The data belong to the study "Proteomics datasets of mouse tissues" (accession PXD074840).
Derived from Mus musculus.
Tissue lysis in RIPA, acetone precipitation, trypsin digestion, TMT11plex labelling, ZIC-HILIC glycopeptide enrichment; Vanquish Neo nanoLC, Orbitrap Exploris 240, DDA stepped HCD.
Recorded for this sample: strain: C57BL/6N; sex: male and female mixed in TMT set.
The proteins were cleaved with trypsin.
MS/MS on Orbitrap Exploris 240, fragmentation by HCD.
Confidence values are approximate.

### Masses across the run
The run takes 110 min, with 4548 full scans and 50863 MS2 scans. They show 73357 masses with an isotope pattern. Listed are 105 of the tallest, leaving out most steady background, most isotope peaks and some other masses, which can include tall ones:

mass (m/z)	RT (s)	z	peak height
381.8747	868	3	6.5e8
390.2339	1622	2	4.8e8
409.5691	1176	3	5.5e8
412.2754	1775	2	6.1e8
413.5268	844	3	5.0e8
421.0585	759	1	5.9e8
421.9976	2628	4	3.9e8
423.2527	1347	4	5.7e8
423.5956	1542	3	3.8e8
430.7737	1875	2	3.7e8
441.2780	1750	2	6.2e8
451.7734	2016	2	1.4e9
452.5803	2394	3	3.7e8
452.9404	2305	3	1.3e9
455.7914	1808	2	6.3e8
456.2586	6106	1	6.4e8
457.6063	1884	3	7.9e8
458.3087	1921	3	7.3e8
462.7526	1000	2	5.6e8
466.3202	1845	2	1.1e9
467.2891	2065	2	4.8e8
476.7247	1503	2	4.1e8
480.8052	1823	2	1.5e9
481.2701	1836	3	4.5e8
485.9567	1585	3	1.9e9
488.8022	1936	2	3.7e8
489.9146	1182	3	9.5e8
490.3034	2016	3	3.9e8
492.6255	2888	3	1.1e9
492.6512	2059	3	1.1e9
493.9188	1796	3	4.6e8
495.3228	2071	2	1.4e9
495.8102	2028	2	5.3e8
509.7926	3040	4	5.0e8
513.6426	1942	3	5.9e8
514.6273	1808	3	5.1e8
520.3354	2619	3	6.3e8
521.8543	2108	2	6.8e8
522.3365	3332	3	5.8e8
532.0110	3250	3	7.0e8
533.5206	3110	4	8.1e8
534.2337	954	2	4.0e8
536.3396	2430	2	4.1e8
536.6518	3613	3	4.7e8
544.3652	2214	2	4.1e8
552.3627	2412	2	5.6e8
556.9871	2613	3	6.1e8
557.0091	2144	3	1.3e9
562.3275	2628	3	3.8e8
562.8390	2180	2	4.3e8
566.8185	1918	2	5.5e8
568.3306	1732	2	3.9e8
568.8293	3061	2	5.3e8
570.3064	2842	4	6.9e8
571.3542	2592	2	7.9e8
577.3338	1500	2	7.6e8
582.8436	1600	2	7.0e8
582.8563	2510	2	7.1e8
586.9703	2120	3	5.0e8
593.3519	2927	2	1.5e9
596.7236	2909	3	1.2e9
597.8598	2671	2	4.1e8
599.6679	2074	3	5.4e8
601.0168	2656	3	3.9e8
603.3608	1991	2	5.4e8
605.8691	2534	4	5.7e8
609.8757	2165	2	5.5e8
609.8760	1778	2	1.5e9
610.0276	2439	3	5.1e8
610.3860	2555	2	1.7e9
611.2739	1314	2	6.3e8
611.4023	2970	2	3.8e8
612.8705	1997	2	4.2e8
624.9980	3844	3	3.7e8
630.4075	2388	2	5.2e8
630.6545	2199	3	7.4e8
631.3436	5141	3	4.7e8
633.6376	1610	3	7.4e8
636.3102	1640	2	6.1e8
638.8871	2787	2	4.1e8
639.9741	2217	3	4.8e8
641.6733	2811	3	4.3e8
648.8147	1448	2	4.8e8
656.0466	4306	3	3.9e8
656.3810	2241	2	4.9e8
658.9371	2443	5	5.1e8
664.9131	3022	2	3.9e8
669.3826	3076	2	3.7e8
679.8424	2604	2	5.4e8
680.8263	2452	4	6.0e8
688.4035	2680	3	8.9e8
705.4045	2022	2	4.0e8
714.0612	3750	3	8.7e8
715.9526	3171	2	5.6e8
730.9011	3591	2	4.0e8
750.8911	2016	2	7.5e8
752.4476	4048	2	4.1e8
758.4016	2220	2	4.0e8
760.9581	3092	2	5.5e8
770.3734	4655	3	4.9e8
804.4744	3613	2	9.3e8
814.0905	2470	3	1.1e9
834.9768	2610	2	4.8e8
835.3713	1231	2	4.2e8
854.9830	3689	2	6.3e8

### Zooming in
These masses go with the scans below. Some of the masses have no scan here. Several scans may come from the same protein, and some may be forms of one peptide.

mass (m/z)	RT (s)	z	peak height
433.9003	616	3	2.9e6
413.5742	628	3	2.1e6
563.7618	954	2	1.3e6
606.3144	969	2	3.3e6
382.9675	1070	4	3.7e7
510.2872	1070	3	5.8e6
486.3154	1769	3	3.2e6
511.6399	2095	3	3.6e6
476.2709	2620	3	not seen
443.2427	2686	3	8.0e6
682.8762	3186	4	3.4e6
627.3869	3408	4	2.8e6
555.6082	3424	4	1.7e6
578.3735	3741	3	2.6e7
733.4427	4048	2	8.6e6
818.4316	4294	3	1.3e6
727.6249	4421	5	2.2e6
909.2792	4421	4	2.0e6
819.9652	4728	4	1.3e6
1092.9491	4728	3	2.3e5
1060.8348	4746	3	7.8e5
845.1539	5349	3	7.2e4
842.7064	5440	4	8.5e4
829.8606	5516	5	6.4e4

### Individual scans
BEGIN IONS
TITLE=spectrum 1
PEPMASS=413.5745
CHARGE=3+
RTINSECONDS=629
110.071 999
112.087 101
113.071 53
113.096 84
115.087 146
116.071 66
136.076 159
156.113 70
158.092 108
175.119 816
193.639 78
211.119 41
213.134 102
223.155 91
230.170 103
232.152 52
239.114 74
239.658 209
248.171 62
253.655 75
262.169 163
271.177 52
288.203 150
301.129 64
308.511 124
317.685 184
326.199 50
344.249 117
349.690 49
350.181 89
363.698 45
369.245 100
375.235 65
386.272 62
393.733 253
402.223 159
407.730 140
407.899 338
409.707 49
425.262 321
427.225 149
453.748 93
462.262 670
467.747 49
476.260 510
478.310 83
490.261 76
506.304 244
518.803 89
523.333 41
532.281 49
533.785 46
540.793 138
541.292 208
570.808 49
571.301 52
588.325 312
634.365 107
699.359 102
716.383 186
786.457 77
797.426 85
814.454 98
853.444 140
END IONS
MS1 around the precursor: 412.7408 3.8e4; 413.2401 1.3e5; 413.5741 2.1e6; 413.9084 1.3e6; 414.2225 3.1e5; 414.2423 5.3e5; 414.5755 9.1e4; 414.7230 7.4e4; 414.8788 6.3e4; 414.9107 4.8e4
Fragment assignments: 110.071 immonium H; 112.087 immonium R-NH3; 136.076 immonium Y; 158.092 y1-NH3; 175.119 y1; 193.639 b1²⁺; 213.134 y3²⁺; 230.170 whole tag; 253.655 b2-NH3²⁺; 262.169 b2²⁺; 271.177 y2-NH3; 288.203 y2; 301.129 internal YH; 317.685 b3-NH3²⁺; 326.199 b3²⁺; 350.181 y5-NH3²⁺; 386.272 b1; 407.730 b4²⁺; 407.899 prec-NH3³⁺; 425.262 y3; 427.225 y6²⁺; 467.747 b5-NH3²⁺; 476.260 b5²⁺; 506.304 b2-NH3; 523.333 b2; 571.301 y4-NH3; 588.325 y4; 634.365 b3-NH3; 699.359 y5-NH3; 716.383 y5; 786.457 a4; 797.426 b4-NH3; 814.454 b4; 853.444 y6
Peptide call: (+229.16)-RHQYHIR
Probability correct: 99%
Source protein: Glutamine synthetase (Glul, P15105)

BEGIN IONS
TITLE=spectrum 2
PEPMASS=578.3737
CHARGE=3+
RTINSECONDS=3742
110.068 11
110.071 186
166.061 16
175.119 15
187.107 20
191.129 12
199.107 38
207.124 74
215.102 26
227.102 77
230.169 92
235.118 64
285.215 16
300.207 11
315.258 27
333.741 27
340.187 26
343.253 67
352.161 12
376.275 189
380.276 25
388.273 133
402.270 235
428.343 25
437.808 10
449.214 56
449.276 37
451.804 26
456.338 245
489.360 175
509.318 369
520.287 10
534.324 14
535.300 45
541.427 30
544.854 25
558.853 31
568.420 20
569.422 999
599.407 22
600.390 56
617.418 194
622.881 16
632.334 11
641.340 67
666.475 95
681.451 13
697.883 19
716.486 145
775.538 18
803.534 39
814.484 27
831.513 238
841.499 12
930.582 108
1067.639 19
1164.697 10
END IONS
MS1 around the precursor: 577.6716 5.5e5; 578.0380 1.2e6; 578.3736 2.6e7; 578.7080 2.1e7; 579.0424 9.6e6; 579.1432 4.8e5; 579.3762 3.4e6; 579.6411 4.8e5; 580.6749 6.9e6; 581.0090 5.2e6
Fragment assignments: 110.071 immonium H; 187.107 internal VD-CO; 207.124 internal PH-CO; 215.102 internal VD; 230.169 whole tag; 235.118 internal PH; 315.258 a1; 343.253 b1; 352.161 internal HVD; 376.275 y1; 402.270 b5²⁺; 428.343 a2; 449.214 internal PHVD; 451.804 b6²⁺; 456.338 b2; 489.360 y2; 509.318 b7²⁺; 534.324 y7²⁺; 541.427 a3; 558.853 b8²⁺; 569.422 b3; 599.407 y3-H2O; 600.390 y3-NH3; 617.418 y3; 622.881 b9²⁺; 666.475 b4; 716.486 y4; 775.538 a5; 803.534 b5; 814.484 y5-NH3; 831.513 y5; 930.582 y6; 1067.639 y7; 1164.697 y8
Peptide call: (+229.16)-LILPHVDVQLK(+229.16)
Probability correct: 99%
Source protein: Isocitrate dehydrogenase [NADP], mitochondrial (Idh2, P54071)

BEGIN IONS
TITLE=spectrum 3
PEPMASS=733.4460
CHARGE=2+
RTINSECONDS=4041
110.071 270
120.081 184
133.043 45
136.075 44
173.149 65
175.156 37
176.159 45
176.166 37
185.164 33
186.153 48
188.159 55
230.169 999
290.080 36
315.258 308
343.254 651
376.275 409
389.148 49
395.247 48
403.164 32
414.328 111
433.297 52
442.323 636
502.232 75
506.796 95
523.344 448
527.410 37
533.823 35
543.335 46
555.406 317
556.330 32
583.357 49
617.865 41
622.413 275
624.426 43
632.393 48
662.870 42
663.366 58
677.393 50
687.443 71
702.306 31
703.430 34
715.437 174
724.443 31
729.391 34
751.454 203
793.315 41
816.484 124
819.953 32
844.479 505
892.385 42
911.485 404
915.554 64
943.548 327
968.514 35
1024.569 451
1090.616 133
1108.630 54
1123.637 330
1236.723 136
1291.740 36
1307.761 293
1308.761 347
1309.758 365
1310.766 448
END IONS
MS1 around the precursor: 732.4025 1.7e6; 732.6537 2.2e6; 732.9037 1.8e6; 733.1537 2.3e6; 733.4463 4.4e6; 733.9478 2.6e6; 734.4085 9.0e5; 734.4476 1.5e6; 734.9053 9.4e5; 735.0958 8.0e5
Fragment assignments: 120.081 immonium F; 133.043 immonium C(cam); 230.169 whole tag; 290.080 internal C(+57.02)E; 315.258 a1; 343.254 b1; 376.275 y1; 389.148 internal C(+57.02)EV; 403.164 internal LC(+57.02)E; 414.328 a2; 442.323 b2; 502.232 internal VLC(+57.02)E; 523.344 y2; 527.410 a3; 555.406 b3; 622.413 y3; 687.443 a4; 715.437 b4; 724.443 prec-H2O²⁺; 751.454 y4; 816.484 a5; 844.479 b5; 911.485 y5; 915.554 a6; 943.548 b6; 1024.569 y6; 1090.616 b7; 1123.637 y7
Peptide call: (+229.16)-LVLC(+57.02)EVFK(+229.16)
Probability correct: 99%
Source protein: Glutamine synthetase (Glul, P15105)

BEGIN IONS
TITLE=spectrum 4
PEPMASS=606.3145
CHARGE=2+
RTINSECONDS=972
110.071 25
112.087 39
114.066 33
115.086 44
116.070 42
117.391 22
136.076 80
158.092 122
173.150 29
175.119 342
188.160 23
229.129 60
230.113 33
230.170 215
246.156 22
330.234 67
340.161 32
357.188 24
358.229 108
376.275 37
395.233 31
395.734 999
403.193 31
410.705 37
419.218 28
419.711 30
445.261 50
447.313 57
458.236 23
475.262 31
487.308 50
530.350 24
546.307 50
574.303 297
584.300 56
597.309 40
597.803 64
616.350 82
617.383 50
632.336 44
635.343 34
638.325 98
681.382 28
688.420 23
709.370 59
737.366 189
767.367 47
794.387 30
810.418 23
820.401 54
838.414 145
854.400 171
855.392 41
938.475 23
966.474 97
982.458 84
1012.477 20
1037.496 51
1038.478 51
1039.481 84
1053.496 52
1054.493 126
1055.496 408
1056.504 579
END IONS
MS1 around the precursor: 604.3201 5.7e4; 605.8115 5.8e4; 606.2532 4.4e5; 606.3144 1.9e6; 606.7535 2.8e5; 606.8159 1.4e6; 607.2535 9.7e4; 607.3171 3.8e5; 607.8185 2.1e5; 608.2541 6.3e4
Fragment assignments: 112.087 immonium R-NH3; 136.076 immonium Y; 158.092 y1-NH3; 175.119 y1; 229.129 y2-NH3; 230.170 whole tag; 246.156 y2; 330.234 a1; 357.188 y3-NH3; 358.229 b1; 445.261 b2; 458.236 y4-NH3; 475.262 y4; 546.307 a3; 574.303 b3; 597.309 prec-H2O²⁺; 597.803 prec-NH3²⁺; 638.325 y5; 709.370 a4; 737.366 b4; 767.367 y6; 810.418 a5; 820.401 b5-H2O; 838.414 b5; 854.400 y7; 938.475 a6; 966.474 b6
Peptide call: (+229.16)-QSEYTQAR
Probability correct: 99%
Source protein: Isoform 2 of Sarcalumenin (Srl, Q7TQ48-1)

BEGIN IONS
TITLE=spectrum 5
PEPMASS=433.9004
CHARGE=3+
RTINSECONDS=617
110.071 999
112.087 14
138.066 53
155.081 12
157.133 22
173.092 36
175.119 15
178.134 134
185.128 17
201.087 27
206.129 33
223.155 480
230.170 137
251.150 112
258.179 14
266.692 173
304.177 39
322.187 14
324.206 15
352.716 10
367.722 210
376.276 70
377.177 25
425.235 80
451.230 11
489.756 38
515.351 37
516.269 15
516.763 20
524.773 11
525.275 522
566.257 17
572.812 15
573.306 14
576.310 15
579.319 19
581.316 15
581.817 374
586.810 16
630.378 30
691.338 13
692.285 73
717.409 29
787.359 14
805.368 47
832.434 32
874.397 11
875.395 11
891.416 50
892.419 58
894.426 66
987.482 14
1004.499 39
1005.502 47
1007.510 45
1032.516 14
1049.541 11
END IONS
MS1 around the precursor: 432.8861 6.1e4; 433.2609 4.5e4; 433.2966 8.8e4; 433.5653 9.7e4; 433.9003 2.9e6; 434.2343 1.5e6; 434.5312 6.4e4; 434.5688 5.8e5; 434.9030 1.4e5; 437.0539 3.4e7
Fragment assignments: 110.071 immonium H; 112.087 immonium R-NH3; 157.133 internal IA-CO; 173.092 internal AE-CO; 185.128 internal IA; 201.087 internal AE; 223.155 a2; 230.170 whole tag; 251.150 b2; 258.179 y2-NH3²⁺; 266.692 y2²⁺; 304.177 b3-H2O; 322.187 b3; 324.206 y3²⁺; 367.722 y4²⁺; 376.276 y1; 425.235 y5²⁺; 451.230 b4; 489.756 y6²⁺; 515.351 y2-NH3; 516.269 y7-H2O²⁺; 516.763 y7-NH3²⁺; 525.275 y7²⁺; 566.257 b5; 572.812 y8-H2O²⁺; 573.306 y8-NH3²⁺; 581.817 y8²⁺; 630.378 y3-NH3; 717.409 y4-NH3; 832.434 y5-NH3; 1032.516 y7-NH3; 1049.541 y7
Peptide call: HIAEDSDRK(+229.16)
Probability correct: 99%
Source protein: Tropomyosin beta chain (Tpm2, P58774)

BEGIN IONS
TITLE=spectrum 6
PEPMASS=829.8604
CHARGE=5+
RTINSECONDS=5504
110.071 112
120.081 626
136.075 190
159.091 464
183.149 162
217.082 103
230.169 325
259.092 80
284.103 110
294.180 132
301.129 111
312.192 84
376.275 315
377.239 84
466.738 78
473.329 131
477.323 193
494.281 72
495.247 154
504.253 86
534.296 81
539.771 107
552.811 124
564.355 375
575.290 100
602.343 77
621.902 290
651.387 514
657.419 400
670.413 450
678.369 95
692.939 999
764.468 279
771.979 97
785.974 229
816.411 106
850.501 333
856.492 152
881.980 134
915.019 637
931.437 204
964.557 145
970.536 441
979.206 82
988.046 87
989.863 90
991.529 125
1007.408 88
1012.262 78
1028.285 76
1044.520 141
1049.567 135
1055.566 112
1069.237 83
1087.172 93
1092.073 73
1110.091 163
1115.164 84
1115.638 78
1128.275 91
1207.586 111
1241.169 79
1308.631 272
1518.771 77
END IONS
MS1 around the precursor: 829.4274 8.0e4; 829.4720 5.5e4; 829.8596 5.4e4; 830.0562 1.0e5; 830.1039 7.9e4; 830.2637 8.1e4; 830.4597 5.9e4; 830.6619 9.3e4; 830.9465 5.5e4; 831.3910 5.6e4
Fragment assignments: 120.081 immonium F; 159.091 immonium W; 230.169 whole tag; 259.092 internal EE; 376.275 y1; 477.323 y2; 564.355 y3; 621.902 b7²⁺; 651.387 y4; 657.419 b8²⁺; 692.939 b9²⁺; 764.468 y5; 785.974 b10²⁺; 850.501 b11²⁺; 915.019 b12²⁺; 964.557 b13²⁺; 988.046 y13²⁺
Peptide call: (+229.16)-ILK(+229.16)PNFAAAWEEVGDAFEK(+229.16)EETFALSSTK(+229.16)
Probability correct: 90%
Source protein: Coatomer subunit gamma-2 (Copg2, Q9QXK3)

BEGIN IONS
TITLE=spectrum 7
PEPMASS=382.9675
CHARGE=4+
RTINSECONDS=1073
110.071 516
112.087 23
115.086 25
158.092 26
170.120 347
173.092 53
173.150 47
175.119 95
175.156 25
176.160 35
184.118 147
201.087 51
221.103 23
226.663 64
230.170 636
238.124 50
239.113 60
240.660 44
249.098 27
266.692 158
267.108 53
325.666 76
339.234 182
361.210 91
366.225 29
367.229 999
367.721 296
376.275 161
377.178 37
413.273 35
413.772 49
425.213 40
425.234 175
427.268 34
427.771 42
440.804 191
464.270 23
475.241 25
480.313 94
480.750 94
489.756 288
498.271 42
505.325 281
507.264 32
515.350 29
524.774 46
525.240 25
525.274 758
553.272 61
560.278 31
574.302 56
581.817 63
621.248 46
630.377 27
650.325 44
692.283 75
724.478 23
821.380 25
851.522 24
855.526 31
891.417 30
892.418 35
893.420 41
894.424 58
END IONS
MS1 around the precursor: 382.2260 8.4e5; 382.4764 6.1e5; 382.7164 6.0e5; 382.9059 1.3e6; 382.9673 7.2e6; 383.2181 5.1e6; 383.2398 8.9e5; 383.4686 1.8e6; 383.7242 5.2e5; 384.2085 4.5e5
Compared with scan 5, this peptide measures about 229.16 Da heavier. Recurring here: that scan's y1, y2²⁺, y4²⁺, y5²⁺, y6²⁺, y7²⁺ and y8²⁺. Shifted by that mass: that scan's b2 to 480.313.
Fragment assignments: 110.071 immonium H; 112.087 immonium R-NH3; 173.092 internal AE-CO; 184.118 b1²⁺; 201.087 internal AE; 230.170 whole tag; 240.660 b2²⁺; 266.692 y2²⁺; 339.234 a1; 367.229 b1; 367.721 y4²⁺; 376.275 y1; 425.234 y5²⁺; 480.313 b2; 480.750 y6-H2O²⁺; 489.756 y6²⁺; 515.350 y2-NH3; 525.274 y7²⁺; 581.817 y8²⁺; 630.377 y3-NH3
Peptide call: (+229.16)-HIAEDSDRK(+229.16)
Probability correct: 99%
Source protein: Tropomyosin beta chain (Tpm2, P58774)

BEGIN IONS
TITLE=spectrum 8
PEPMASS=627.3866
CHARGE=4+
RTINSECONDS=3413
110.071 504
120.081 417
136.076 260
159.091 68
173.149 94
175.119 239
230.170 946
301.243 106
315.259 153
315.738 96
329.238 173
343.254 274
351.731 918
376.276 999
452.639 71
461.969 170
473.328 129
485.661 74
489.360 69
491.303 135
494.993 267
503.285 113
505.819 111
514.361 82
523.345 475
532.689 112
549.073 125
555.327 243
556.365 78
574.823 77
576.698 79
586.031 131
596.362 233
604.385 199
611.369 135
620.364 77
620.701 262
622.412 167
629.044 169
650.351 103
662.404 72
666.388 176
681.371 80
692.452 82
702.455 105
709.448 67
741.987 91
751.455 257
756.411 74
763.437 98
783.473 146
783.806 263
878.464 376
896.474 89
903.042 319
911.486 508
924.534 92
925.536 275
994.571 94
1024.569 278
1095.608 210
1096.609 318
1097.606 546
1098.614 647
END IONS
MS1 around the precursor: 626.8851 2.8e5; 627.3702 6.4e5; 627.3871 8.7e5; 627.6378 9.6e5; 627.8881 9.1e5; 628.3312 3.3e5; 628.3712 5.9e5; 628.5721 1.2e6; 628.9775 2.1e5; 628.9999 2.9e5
Against scan 3, the neutral mass is about 1040.64 Da heavier. Shared peaks include scan 3's y1, y2, y3, y4, y5 and y6.
Fragment assignments: 120.081 immonium F; 230.170 whole tag; 351.731 b2²⁺; 376.276 y1; 461.969 b6³⁺; 494.993 b7³⁺; 523.345 y2; 532.689 b8³⁺; 586.031 b9³⁺; 622.412 y3; 629.044 b10³⁺; 692.452 b6²⁺; 702.455 b2; 741.987 b7²⁺; 751.455 y4; 903.042 y11²⁺; 911.486 y5; 1024.569 y6
Peptide call: (+229.16)-K(+229.16)DPNK(+229.16)LVLC(+57.02)EVFK(+229.16)
Probability correct: 99%
Source protein: Glutamine synthetase (Glul, P15105)

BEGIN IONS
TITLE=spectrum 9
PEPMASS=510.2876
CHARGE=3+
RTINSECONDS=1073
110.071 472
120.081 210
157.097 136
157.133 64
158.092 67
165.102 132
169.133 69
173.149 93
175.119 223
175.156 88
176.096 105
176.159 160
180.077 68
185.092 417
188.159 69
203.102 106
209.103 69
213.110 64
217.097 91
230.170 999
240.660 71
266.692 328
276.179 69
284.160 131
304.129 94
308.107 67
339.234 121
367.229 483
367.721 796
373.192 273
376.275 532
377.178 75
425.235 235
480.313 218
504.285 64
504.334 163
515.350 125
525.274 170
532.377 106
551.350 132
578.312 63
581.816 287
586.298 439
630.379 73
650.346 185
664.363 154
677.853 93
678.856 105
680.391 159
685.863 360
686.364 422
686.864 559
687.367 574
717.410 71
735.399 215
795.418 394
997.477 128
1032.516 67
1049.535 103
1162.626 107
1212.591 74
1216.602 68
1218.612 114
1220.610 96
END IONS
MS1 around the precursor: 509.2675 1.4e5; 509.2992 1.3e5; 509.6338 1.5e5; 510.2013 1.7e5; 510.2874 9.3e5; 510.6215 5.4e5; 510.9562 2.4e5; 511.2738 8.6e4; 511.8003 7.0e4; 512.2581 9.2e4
The same neutral mass as scan 7, in a different charge state and at about the same time. Recurring here: scan 7's b2, b2²⁺, y1, y2²⁺, y4²⁺, y5²⁺, y7²⁺ and y8²⁺.
Fragment assignments: 110.071 immonium H; 230.170 whole tag; 240.660 b2²⁺; 266.692 y2²⁺; 276.179 b3²⁺; 339.234 a1; 367.229 b1; 367.721 y4²⁺; 376.275 y1; 425.235 y5²⁺; 480.313 b2; 504.285 prec-H2O³⁺; 515.350 y2-NH3; 525.274 y7²⁺; 532.377 y2; 551.350 b3; 581.816 y8²⁺; 630.379 y3-NH3; 680.391 b4; 717.410 y4-NH3; 795.418 b5; 997.477 b7; 1032.516 y7-NH3; 1049.535 y7; 1162.626 y8
Peptide call: (+229.16)-HIAEDSDRK(+229.16)
Probability correct: 99%
Source protein: Tropomyosin beta chain (Tpm2, P58774)

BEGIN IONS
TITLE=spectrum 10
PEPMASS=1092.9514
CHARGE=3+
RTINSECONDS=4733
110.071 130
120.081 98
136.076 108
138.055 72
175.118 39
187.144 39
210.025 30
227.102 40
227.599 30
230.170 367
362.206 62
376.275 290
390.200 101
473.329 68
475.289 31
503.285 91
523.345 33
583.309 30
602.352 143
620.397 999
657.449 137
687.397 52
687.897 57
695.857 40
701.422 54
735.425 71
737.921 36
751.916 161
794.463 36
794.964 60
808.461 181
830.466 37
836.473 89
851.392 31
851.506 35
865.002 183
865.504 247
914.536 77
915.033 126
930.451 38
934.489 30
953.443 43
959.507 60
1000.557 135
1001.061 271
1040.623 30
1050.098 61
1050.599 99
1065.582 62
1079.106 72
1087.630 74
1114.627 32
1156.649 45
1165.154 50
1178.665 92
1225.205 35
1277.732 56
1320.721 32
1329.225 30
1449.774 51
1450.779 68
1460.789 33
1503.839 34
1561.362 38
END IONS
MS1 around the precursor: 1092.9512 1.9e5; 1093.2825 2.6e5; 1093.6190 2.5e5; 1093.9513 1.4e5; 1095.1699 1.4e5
Fragment assignments: 120.081 immonium F; 230.170 whole tag; 362.206 a1; 376.275 y1; 390.200 b1; 503.285 b2; 523.345 y2; 602.352 b3; 620.397 y3; 687.397 b8²⁺; 687.897 b8²⁺ isotope; 701.422 b4; 735.425 y4; 751.916 b9²⁺; 808.461 b10²⁺; 830.466 b5; 836.473 y5; 865.002 b11²⁺; 865.504 b11²⁺ isotope; 914.536 b12²⁺; 915.033 b12²⁺ isotope; 959.507 b6; 1000.557 b14²⁺; 1001.061 b14²⁺ isotope; 1050.098 b15²⁺; 1050.599 y7; 1178.665 y9; 1277.732 y10; 1320.721 b21-NH3²⁺; 1329.225 b21²⁺; 1449.774 y12; 1450.779 y12 isotope
Peptide call: (+229.16)-C(+57.02)IVVEEGK(+229.16)EILVGDVGATITDPFK(+229.16)
Probability correct: 99%
Source protein: Destrin (Dstn, Q9R0P5)

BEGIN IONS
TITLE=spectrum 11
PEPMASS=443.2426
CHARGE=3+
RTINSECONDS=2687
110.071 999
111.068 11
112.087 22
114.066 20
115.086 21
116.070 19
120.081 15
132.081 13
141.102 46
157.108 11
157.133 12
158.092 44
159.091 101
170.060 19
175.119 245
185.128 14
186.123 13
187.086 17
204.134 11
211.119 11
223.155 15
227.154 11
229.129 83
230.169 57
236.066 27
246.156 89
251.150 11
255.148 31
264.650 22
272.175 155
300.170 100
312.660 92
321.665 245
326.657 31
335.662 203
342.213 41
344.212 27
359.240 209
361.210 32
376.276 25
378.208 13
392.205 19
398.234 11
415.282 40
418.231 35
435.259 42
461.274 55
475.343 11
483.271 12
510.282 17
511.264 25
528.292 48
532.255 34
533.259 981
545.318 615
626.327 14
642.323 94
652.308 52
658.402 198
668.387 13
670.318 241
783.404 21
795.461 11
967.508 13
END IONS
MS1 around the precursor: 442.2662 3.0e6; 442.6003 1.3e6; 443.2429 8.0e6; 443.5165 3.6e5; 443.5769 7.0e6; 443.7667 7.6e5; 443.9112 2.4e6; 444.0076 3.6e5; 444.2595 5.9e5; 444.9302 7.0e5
Fragment assignments: 110.071 immonium H; 112.087 immonium R-NH3; 157.108 y1-H2O; 157.133 internal IA-CO; 158.092 y1-NH3; 159.091 immonium W; 175.119 y1; 185.128 internal IA; 223.155 internal HL-CO; 229.129 y2-NH3; 230.169 whole tag; 246.156 y2; 251.150 internal HL; 264.650 y4-NH3²⁺; 272.175 internal LW-CO; 300.170 internal LW; 326.657 b4-H2O²⁺; 335.662 b4²⁺; 342.213 y3-NH3; 359.240 y3; 361.210 b1; 392.205 b5²⁺; 398.234 y6²⁺; 418.231 b2; 528.292 y4-NH3; 533.259 b3; 545.318 y4; 642.323 a4; 652.308 b4-H2O; 658.402 y5; 670.318 b4; 783.404 b5; 795.461 y6; 967.508 y8
Peptide call: (+229.16)-MGDHLWIAR
Probability correct: 99%
Source protein: Glutamine synthetase (Glul, P15105)

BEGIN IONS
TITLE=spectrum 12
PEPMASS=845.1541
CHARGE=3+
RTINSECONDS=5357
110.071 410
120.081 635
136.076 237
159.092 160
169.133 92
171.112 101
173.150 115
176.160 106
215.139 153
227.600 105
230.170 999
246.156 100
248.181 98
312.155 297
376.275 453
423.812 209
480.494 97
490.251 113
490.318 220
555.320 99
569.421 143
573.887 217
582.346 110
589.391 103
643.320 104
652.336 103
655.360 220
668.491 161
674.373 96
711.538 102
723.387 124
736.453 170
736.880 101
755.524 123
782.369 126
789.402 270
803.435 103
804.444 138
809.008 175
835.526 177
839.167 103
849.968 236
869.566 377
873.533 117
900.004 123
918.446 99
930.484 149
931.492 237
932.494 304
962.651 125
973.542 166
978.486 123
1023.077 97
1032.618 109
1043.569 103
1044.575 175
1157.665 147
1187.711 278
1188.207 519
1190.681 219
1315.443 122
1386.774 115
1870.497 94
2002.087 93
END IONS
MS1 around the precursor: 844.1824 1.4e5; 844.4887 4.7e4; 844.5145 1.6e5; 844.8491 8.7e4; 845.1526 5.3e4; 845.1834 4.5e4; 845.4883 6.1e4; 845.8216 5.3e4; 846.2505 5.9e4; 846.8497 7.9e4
Fragment assignments: 120.081 immonium F; 230.170 whole tag; 376.275 y1; 490.318 y2; 589.391 y3; 643.320 b9-NH3²⁺; 674.373 b4; 736.453 y4; 736.880 b11²⁺; 789.402 b5; 835.526 y5; 849.968 b13²⁺; 918.446 b6
Peptide call: (+229.16)-MLAEDELRDAVLLVFVNK(+229.16)
Probability correct: 99%
Source protein: ADP-ribosylation factor 2 (Arf2, Q8BSL7)

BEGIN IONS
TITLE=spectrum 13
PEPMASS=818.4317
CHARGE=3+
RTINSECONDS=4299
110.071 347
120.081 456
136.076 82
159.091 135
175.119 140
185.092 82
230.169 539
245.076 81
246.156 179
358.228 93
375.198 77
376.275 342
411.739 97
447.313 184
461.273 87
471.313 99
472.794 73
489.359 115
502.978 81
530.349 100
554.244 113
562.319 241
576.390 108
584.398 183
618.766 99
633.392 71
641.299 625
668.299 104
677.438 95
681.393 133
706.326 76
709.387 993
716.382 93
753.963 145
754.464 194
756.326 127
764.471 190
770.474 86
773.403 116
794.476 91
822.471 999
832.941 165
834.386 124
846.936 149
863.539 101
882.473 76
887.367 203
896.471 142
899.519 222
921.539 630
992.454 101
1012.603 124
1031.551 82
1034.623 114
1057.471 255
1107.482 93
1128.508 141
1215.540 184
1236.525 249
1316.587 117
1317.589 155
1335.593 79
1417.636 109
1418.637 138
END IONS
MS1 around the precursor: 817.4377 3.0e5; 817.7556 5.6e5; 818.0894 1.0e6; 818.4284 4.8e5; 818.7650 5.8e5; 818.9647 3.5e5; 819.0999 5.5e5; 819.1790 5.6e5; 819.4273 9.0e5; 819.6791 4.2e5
Fragment assignments: 230.169 whole tag; 376.275 y1; 489.359 y2; 576.390 y3; 677.438 y4; 706.326 b4; 764.471 y5; 834.386 b5; 863.539 y6; 992.454 b7; 1107.482 b8; 1236.525 b9; 1317.589 b10-H2O; 1335.593 b10
Peptide call: (+229.16)-MESEQSADEVLAAVSTSLK(+229.16)
Probability correct: 99%
Source protein: Ectonucleoside triphosphate diphosphohydrolase 1 (Entpd1, P55772)

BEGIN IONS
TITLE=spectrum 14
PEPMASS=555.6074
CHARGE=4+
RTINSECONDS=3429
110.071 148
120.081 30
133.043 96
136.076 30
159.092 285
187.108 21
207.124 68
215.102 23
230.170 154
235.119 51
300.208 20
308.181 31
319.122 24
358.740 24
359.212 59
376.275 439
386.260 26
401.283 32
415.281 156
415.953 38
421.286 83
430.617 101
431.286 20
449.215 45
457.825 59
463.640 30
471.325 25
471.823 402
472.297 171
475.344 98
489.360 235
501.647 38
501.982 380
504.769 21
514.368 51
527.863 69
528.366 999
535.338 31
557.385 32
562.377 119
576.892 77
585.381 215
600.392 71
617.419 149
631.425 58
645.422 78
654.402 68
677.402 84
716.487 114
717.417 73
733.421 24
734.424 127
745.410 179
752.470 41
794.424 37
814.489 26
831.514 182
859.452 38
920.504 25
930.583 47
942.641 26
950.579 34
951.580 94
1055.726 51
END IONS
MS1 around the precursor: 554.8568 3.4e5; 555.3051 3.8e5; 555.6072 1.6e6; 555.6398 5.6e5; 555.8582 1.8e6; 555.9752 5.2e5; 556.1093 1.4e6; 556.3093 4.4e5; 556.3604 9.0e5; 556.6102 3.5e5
Against scan 2, the neutral mass is about 486.30 Da heavier. Recurring here: scan 2's y1, y2, y3, y4, y5 and y6. Moved by the same mass, divided by the ion's charge: that scan's b2 to 942.641 (b4 here), b3 to 1055.726 (b5 here), b5²⁺ to 645.422 (b7²⁺ here), b7²⁺ to 752.470 (b9²⁺ here).
Fragment assignments: 110.071 immonium H; 187.108 internal VD-CO; 207.124 internal PH-CO; 215.102 internal VD; 230.170 whole tag; 235.119 internal PH; 358.740 b2²⁺; 359.212 b1; 376.275 y1; 415.281 b3²⁺; 430.617 b7³⁺; 449.215 internal PHVD; 463.640 b8³⁺; 471.823 b4²⁺; 489.360 y2; 501.982 b9³⁺; 528.366 b5²⁺; 576.892 b6²⁺; 600.392 y3-NH3; 617.419 y3; 645.422 b7²⁺; 716.487 y4; 752.470 b9²⁺; 814.489 y5-NH3; 831.514 y5; 930.583 y6; 942.641 b4; 1055.726 b5
Peptide call: (+229.16)-EK(+229.16)LILPHVDVQLK(+229.16)
Probability correct: 99%
Source protein: Isocitrate dehydrogenase [NADP], mitochondrial (Idh2, P54071)

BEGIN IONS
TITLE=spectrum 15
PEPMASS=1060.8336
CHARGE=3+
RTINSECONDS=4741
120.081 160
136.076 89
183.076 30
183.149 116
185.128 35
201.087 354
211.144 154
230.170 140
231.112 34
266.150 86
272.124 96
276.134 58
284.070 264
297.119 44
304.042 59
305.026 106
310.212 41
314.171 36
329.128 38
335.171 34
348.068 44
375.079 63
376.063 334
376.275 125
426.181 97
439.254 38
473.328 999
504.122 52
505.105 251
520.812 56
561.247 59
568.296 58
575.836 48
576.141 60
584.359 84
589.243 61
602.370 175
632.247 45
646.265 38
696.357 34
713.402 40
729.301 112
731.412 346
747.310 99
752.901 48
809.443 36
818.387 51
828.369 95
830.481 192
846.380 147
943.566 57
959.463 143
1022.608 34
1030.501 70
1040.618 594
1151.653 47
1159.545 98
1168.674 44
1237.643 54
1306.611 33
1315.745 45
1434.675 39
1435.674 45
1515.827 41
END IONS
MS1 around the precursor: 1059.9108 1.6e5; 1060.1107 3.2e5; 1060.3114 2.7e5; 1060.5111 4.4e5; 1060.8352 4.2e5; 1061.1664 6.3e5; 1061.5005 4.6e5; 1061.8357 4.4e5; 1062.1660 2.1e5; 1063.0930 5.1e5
Fragment assignments: no assignments
Peptide call: none found

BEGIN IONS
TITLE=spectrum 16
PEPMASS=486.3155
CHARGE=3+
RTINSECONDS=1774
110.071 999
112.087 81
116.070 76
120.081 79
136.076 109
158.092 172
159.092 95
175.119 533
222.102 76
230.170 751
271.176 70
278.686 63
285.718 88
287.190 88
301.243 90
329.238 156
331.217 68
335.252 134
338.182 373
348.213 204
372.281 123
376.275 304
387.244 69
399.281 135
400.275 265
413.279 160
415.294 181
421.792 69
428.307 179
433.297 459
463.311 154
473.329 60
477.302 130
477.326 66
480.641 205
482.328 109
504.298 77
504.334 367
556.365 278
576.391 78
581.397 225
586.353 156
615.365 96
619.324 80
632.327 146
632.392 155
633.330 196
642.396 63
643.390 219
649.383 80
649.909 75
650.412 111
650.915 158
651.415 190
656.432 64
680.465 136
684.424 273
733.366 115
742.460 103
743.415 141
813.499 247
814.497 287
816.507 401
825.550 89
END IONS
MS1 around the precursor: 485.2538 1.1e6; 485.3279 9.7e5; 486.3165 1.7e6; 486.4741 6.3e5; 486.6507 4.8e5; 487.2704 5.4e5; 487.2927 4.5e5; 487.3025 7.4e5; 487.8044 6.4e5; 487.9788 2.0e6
Fragment assignments: 112.087 immonium R-NH3; 230.170 whole tag; 376.275 y1; 413.279 b5²⁺; 433.297 y2; 480.641 prec-NH3³⁺; 482.328 b2-NH3; 504.334 y3; 581.397 b3-NH3; 615.365 y4-NH3; 632.392 y4; 680.465 b4-NH3; 825.550 b5
Peptide call: (+229.16)-RLVVQQAGK(+229.16)
Probability correct: 99%
Source protein: Obscurin (Obscn, A2AAJ9)

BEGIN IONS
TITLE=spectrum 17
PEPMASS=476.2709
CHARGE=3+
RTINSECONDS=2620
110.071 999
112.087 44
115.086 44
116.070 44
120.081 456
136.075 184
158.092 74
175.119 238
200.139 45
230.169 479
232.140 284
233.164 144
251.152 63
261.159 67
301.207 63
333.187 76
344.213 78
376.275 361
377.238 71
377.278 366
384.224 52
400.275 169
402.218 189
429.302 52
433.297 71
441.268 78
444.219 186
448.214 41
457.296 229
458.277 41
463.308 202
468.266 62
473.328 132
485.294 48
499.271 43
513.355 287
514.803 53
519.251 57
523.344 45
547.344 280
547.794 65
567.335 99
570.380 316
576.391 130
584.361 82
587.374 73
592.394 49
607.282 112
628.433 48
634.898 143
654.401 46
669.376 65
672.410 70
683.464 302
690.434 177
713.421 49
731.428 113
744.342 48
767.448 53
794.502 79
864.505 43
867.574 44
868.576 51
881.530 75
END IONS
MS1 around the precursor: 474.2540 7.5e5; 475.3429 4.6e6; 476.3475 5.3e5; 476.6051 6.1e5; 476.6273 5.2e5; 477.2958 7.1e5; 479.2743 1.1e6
Fragment assignments: 110.071 immonium H; 112.087 immonium R-NH3; 136.075 immonium Y; 158.092 y1-NH3; 175.119 y1; 230.169 whole tag; 232.140 y2; 344.213 b1; 429.302 a2; 444.219 y4; 457.296 b2; 570.380 b3; 607.282 y5; 683.464 b4; 744.342 y6
Peptide call: (+229.16)-NLLLHYPDGR
Probability correct: 99%
Source protein: Isoform 2 of Sarcalumenin (Srl, Q7TQ48-1)

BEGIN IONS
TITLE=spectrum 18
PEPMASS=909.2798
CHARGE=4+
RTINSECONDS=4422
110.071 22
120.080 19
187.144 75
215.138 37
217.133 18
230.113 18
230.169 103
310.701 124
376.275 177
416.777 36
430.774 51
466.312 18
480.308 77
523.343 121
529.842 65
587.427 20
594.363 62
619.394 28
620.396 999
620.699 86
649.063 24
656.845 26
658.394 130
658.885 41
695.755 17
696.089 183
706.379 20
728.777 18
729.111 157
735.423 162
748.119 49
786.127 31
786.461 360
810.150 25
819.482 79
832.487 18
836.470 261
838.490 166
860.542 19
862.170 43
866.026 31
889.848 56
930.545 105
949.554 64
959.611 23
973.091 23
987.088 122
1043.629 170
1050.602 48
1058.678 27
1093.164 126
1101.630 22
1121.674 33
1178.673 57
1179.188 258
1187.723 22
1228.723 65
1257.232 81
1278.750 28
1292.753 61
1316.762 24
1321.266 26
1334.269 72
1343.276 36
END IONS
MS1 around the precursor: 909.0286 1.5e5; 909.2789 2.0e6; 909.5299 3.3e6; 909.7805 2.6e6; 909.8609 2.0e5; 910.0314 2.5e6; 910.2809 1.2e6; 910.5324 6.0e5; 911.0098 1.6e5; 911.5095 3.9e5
Compared with scan 10, this peptide measures about 357.26 Da heavier. Recurring here: that scan's y1, y2, y3, y4, y5 and y7. Moved by the same mass: scan 10's b2 to 860.542 (b3 here), b3 to 959.611 (b4 here), b4 to 1058.678 (b5 here), b5 to 1187.723 (b6 here), b6 to 1316.762 (b7 here).
Fragment assignments: 120.080 immonium F; 187.144 internal TI-CO; 215.138 internal TI; 230.113 internal GAT; 230.169 whole tag; 310.701 y3²⁺; 376.275 y1; 430.774 b3²⁺; 480.308 b4²⁺; 523.343 y2; 529.842 b5²⁺; 587.427 b1; 594.363 b6²⁺; 620.396 y3; 620.699 b10³⁺; 658.394 b11³⁺; 658.885 b7²⁺; 696.089 b12³⁺; 729.111 b13³⁺; 735.423 y4; 748.119 b14³⁺; 786.461 b15³⁺; 819.482 b16³⁺; 836.470 y5; 838.490 b17³⁺; 860.542 b3; 862.170 b18³⁺; 866.026 b9²⁺; 930.545 b10²⁺; 949.554 y6; 959.611 b4; 987.088 b11²⁺; 1043.629 b12²⁺; 1050.602 y7; 1058.678 b5; 1093.164 b13²⁺; 1121.674 b14²⁺; 1179.188 b15²⁺; 1187.723 b6; 1228.723 b16²⁺; 1257.232 b17²⁺; 1292.753 b18²⁺; 1316.762 b7; 1334.269 b19-H2O²⁺; 1343.276 b19²⁺
Peptide call: (+229.16)-K(+229.16)C(+57.02)IVVEEGK(+229.16)EILVGDVGATITDPFK(+229.16)
Probability correct: 99%
Source protein: Destrin (Dstn, Q9R0P5)

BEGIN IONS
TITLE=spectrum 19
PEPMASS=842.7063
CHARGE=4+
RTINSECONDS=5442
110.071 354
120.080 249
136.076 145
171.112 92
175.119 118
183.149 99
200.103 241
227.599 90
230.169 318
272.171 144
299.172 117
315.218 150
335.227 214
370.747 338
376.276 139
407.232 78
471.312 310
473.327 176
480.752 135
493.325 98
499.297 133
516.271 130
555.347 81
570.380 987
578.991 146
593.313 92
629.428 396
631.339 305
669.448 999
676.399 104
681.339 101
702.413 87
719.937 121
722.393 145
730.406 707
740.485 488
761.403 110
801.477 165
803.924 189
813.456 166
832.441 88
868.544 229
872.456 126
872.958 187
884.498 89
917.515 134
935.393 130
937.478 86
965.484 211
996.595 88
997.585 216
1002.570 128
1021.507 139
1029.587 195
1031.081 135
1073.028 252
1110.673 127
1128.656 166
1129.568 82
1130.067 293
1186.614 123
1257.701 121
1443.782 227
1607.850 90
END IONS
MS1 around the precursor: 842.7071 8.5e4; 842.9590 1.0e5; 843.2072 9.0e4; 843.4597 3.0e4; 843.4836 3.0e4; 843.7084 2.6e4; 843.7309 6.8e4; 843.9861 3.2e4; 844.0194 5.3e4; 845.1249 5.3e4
Fragment assignments: no assignments
Peptide call: no confident match
Several fragments fit a peptide of similar m/z: (+229.16)-DFTPAAQAAFQK(+229.16)VVAGVAAALAHK(+229.16)YH/4 at m/z 843.23, with 593.313 b3; 676.399 y3; 761.403 b5; 813.456 y4; 832.441 b6; 884.498 y5

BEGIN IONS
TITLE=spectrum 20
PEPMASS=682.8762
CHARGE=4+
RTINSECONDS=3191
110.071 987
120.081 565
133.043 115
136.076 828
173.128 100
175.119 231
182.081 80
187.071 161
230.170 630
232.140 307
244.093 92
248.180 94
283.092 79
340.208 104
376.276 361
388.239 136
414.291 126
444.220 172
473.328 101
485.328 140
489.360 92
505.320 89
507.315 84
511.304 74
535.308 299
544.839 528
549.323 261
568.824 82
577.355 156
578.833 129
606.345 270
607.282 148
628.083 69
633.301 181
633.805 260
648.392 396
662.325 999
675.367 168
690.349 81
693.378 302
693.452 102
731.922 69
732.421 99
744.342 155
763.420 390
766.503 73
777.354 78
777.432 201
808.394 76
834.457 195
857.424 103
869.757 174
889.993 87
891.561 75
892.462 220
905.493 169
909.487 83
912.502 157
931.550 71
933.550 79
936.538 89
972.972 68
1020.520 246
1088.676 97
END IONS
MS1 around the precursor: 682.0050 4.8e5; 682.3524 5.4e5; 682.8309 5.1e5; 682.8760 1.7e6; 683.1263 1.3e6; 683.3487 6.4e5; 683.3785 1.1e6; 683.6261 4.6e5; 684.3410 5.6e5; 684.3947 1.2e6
Compared with scan 17, the neutral mass is about 1301.68 Da heavier. The peaks in common include scan 17's y1, y2, y4, y5 and y6.
Fragment assignments: 110.071 immonium H; 136.076 immonium Y; 175.119 y1; 230.170 whole tag; 232.140 y2; 414.291 b2; 444.220 y4; 577.355 b3; 607.282 y5; 648.392 b4; 744.342 y6; 763.420 b5; 834.457 b6; 857.424 y7; 905.493 b7; 912.502 y14²⁺; 936.538 b14²⁺
Peptide call: (+229.16)-ALYADAAPGDK(+229.16)NLLLHYPDGR
Probability correct: 99%
Source protein: Isoform 2 of Sarcalumenin (Srl, Q7TQ48-1)

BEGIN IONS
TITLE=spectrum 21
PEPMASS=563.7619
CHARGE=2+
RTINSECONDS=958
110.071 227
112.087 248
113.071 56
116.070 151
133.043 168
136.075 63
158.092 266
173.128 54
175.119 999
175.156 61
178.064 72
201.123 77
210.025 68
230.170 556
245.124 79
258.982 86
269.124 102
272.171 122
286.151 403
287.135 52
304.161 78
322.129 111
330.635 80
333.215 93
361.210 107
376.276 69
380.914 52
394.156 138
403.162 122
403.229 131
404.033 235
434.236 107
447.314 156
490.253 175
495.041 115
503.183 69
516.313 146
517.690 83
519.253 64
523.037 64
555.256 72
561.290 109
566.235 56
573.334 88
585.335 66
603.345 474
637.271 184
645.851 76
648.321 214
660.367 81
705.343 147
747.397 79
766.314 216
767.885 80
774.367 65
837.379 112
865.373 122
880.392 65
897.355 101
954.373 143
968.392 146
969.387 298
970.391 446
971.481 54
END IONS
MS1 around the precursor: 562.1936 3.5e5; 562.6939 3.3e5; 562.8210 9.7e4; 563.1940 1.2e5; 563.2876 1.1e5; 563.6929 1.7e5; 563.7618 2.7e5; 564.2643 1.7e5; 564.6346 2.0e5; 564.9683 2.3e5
Fragment assignments: 112.087 immonium R-NH3; 133.043 immonium C(cam); 158.092 y1-NH3; 175.119 y1; 230.170 whole tag; 245.124 y2-NH3; 333.215 a1; 361.210 b1; 490.253 b2; 561.290 b3; 566.235 y5; 637.271 y6; 648.321 b4; 705.343 b5; 766.314 y7; 837.379 a6; 865.373 b6
Peptide call: (+229.16)-MEASGC(+57.02)SR
Probability correct: 99%
Source protein: Obscurin (Obscn, A2AAJ9)

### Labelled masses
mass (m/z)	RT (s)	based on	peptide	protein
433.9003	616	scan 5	HIAEDSDRK(+229.16)	Tpm2
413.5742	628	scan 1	(+229.16)-RHQYHIR	Glul
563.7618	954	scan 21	(+229.16)-MEASGC(+57.02)SR	Obscn
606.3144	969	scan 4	(+229.16)-QSEYTQAR	Srl
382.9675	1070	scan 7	(+229.16)-HIAEDSDRK(+229.16)	Tpm2
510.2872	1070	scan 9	(+229.16)-HIAEDSDRK(+229.16)	Tpm2
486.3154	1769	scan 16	(+229.16)-RLVVQQAGK(+229.16)	Obscn
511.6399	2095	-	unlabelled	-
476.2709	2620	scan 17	(+229.16)-NLLLHYPDGR	Srl
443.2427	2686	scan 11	(+229.16)-MGDHLWIAR	Glul
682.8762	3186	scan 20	(+229.16)-ALYADAAPGDK(+229.16)NLLLHYPDGR	Srl
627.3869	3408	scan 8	(+229.16)-K(+229.16)DPNK(+229.16)LVLC(+57.02)EVFK(+229.16)	Glul
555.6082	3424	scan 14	(+229.16)-EK(+229.16)LILPHVDVQLK(+229.16)	Idh2
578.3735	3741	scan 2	(+229.16)-LILPHVDVQLK(+229.16)	Idh2
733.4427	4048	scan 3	(+229.16)-LVLC(+57.02)EVFK(+229.16)	Glul
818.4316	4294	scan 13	(+229.16)-MESEQSADEVLAAVSTSLK(+229.16)	Entpd1
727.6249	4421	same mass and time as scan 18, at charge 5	(+229.16)-K(+229.16)C(+57.02)IVVEEGK(+229.16)EILVGDVGATITDPFK(+229.16)	Dstn
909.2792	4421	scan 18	(+229.16)-K(+229.16)C(+57.02)IVVEEGK(+229.16)EILVGDVGATITDPFK(+229.16)	Dstn
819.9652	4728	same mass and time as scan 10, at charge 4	(+229.16)-C(+57.02)IVVEEGK(+229.16)EILVGDVGATITDPFK(+229.16)	Dstn
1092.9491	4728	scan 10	(+229.16)-C(+57.02)IVVEEGK(+229.16)EILVGDVGATITDPFK(+229.16)	Dstn
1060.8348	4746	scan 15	unlabelled	-
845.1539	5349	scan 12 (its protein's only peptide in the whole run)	(+229.16)-MLAEDELRDAVLLVFVNK(+229.16)	Arf2 (rests on one peptide)
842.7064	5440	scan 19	unlabelled	-
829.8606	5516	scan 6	(+229.16)-ILK(+229.16)PNFAAAWEEVGDAFEK(+229.16)EETFALSSTK(+229.16)	Copg2

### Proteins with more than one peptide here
- Scans 1, 3, 8 and 11: 4 peptides of Glutamine synthetase (Glul, P15105). These scans cover residues 91-103, 214-222 and 280-286 of its 373 residues.
- Scans 2 and 14: 2 peptides of Isocitrate dehydrogenase [NADP], mitochondrial (Idh2, P54071). These scans cover residues 68-80 of its 452 residues.
- Scans 4, 17 and 20: 3 peptides of Isoform 2 of Sarcalumenin (Srl, Q7TQ48-1). These scans cover residues 54-74 and 329-336 of its 910 residues.
- Scans 10 and 18: 2 peptides of Destrin (Dstn, Q9R0P5). These scans cover residues 45-69 of its 165 residues.
- Scans 16 and 21: 2 peptides of Obscurin (Obscn, A2AAJ9). These scans cover residues 911-927 of its 8886 residues.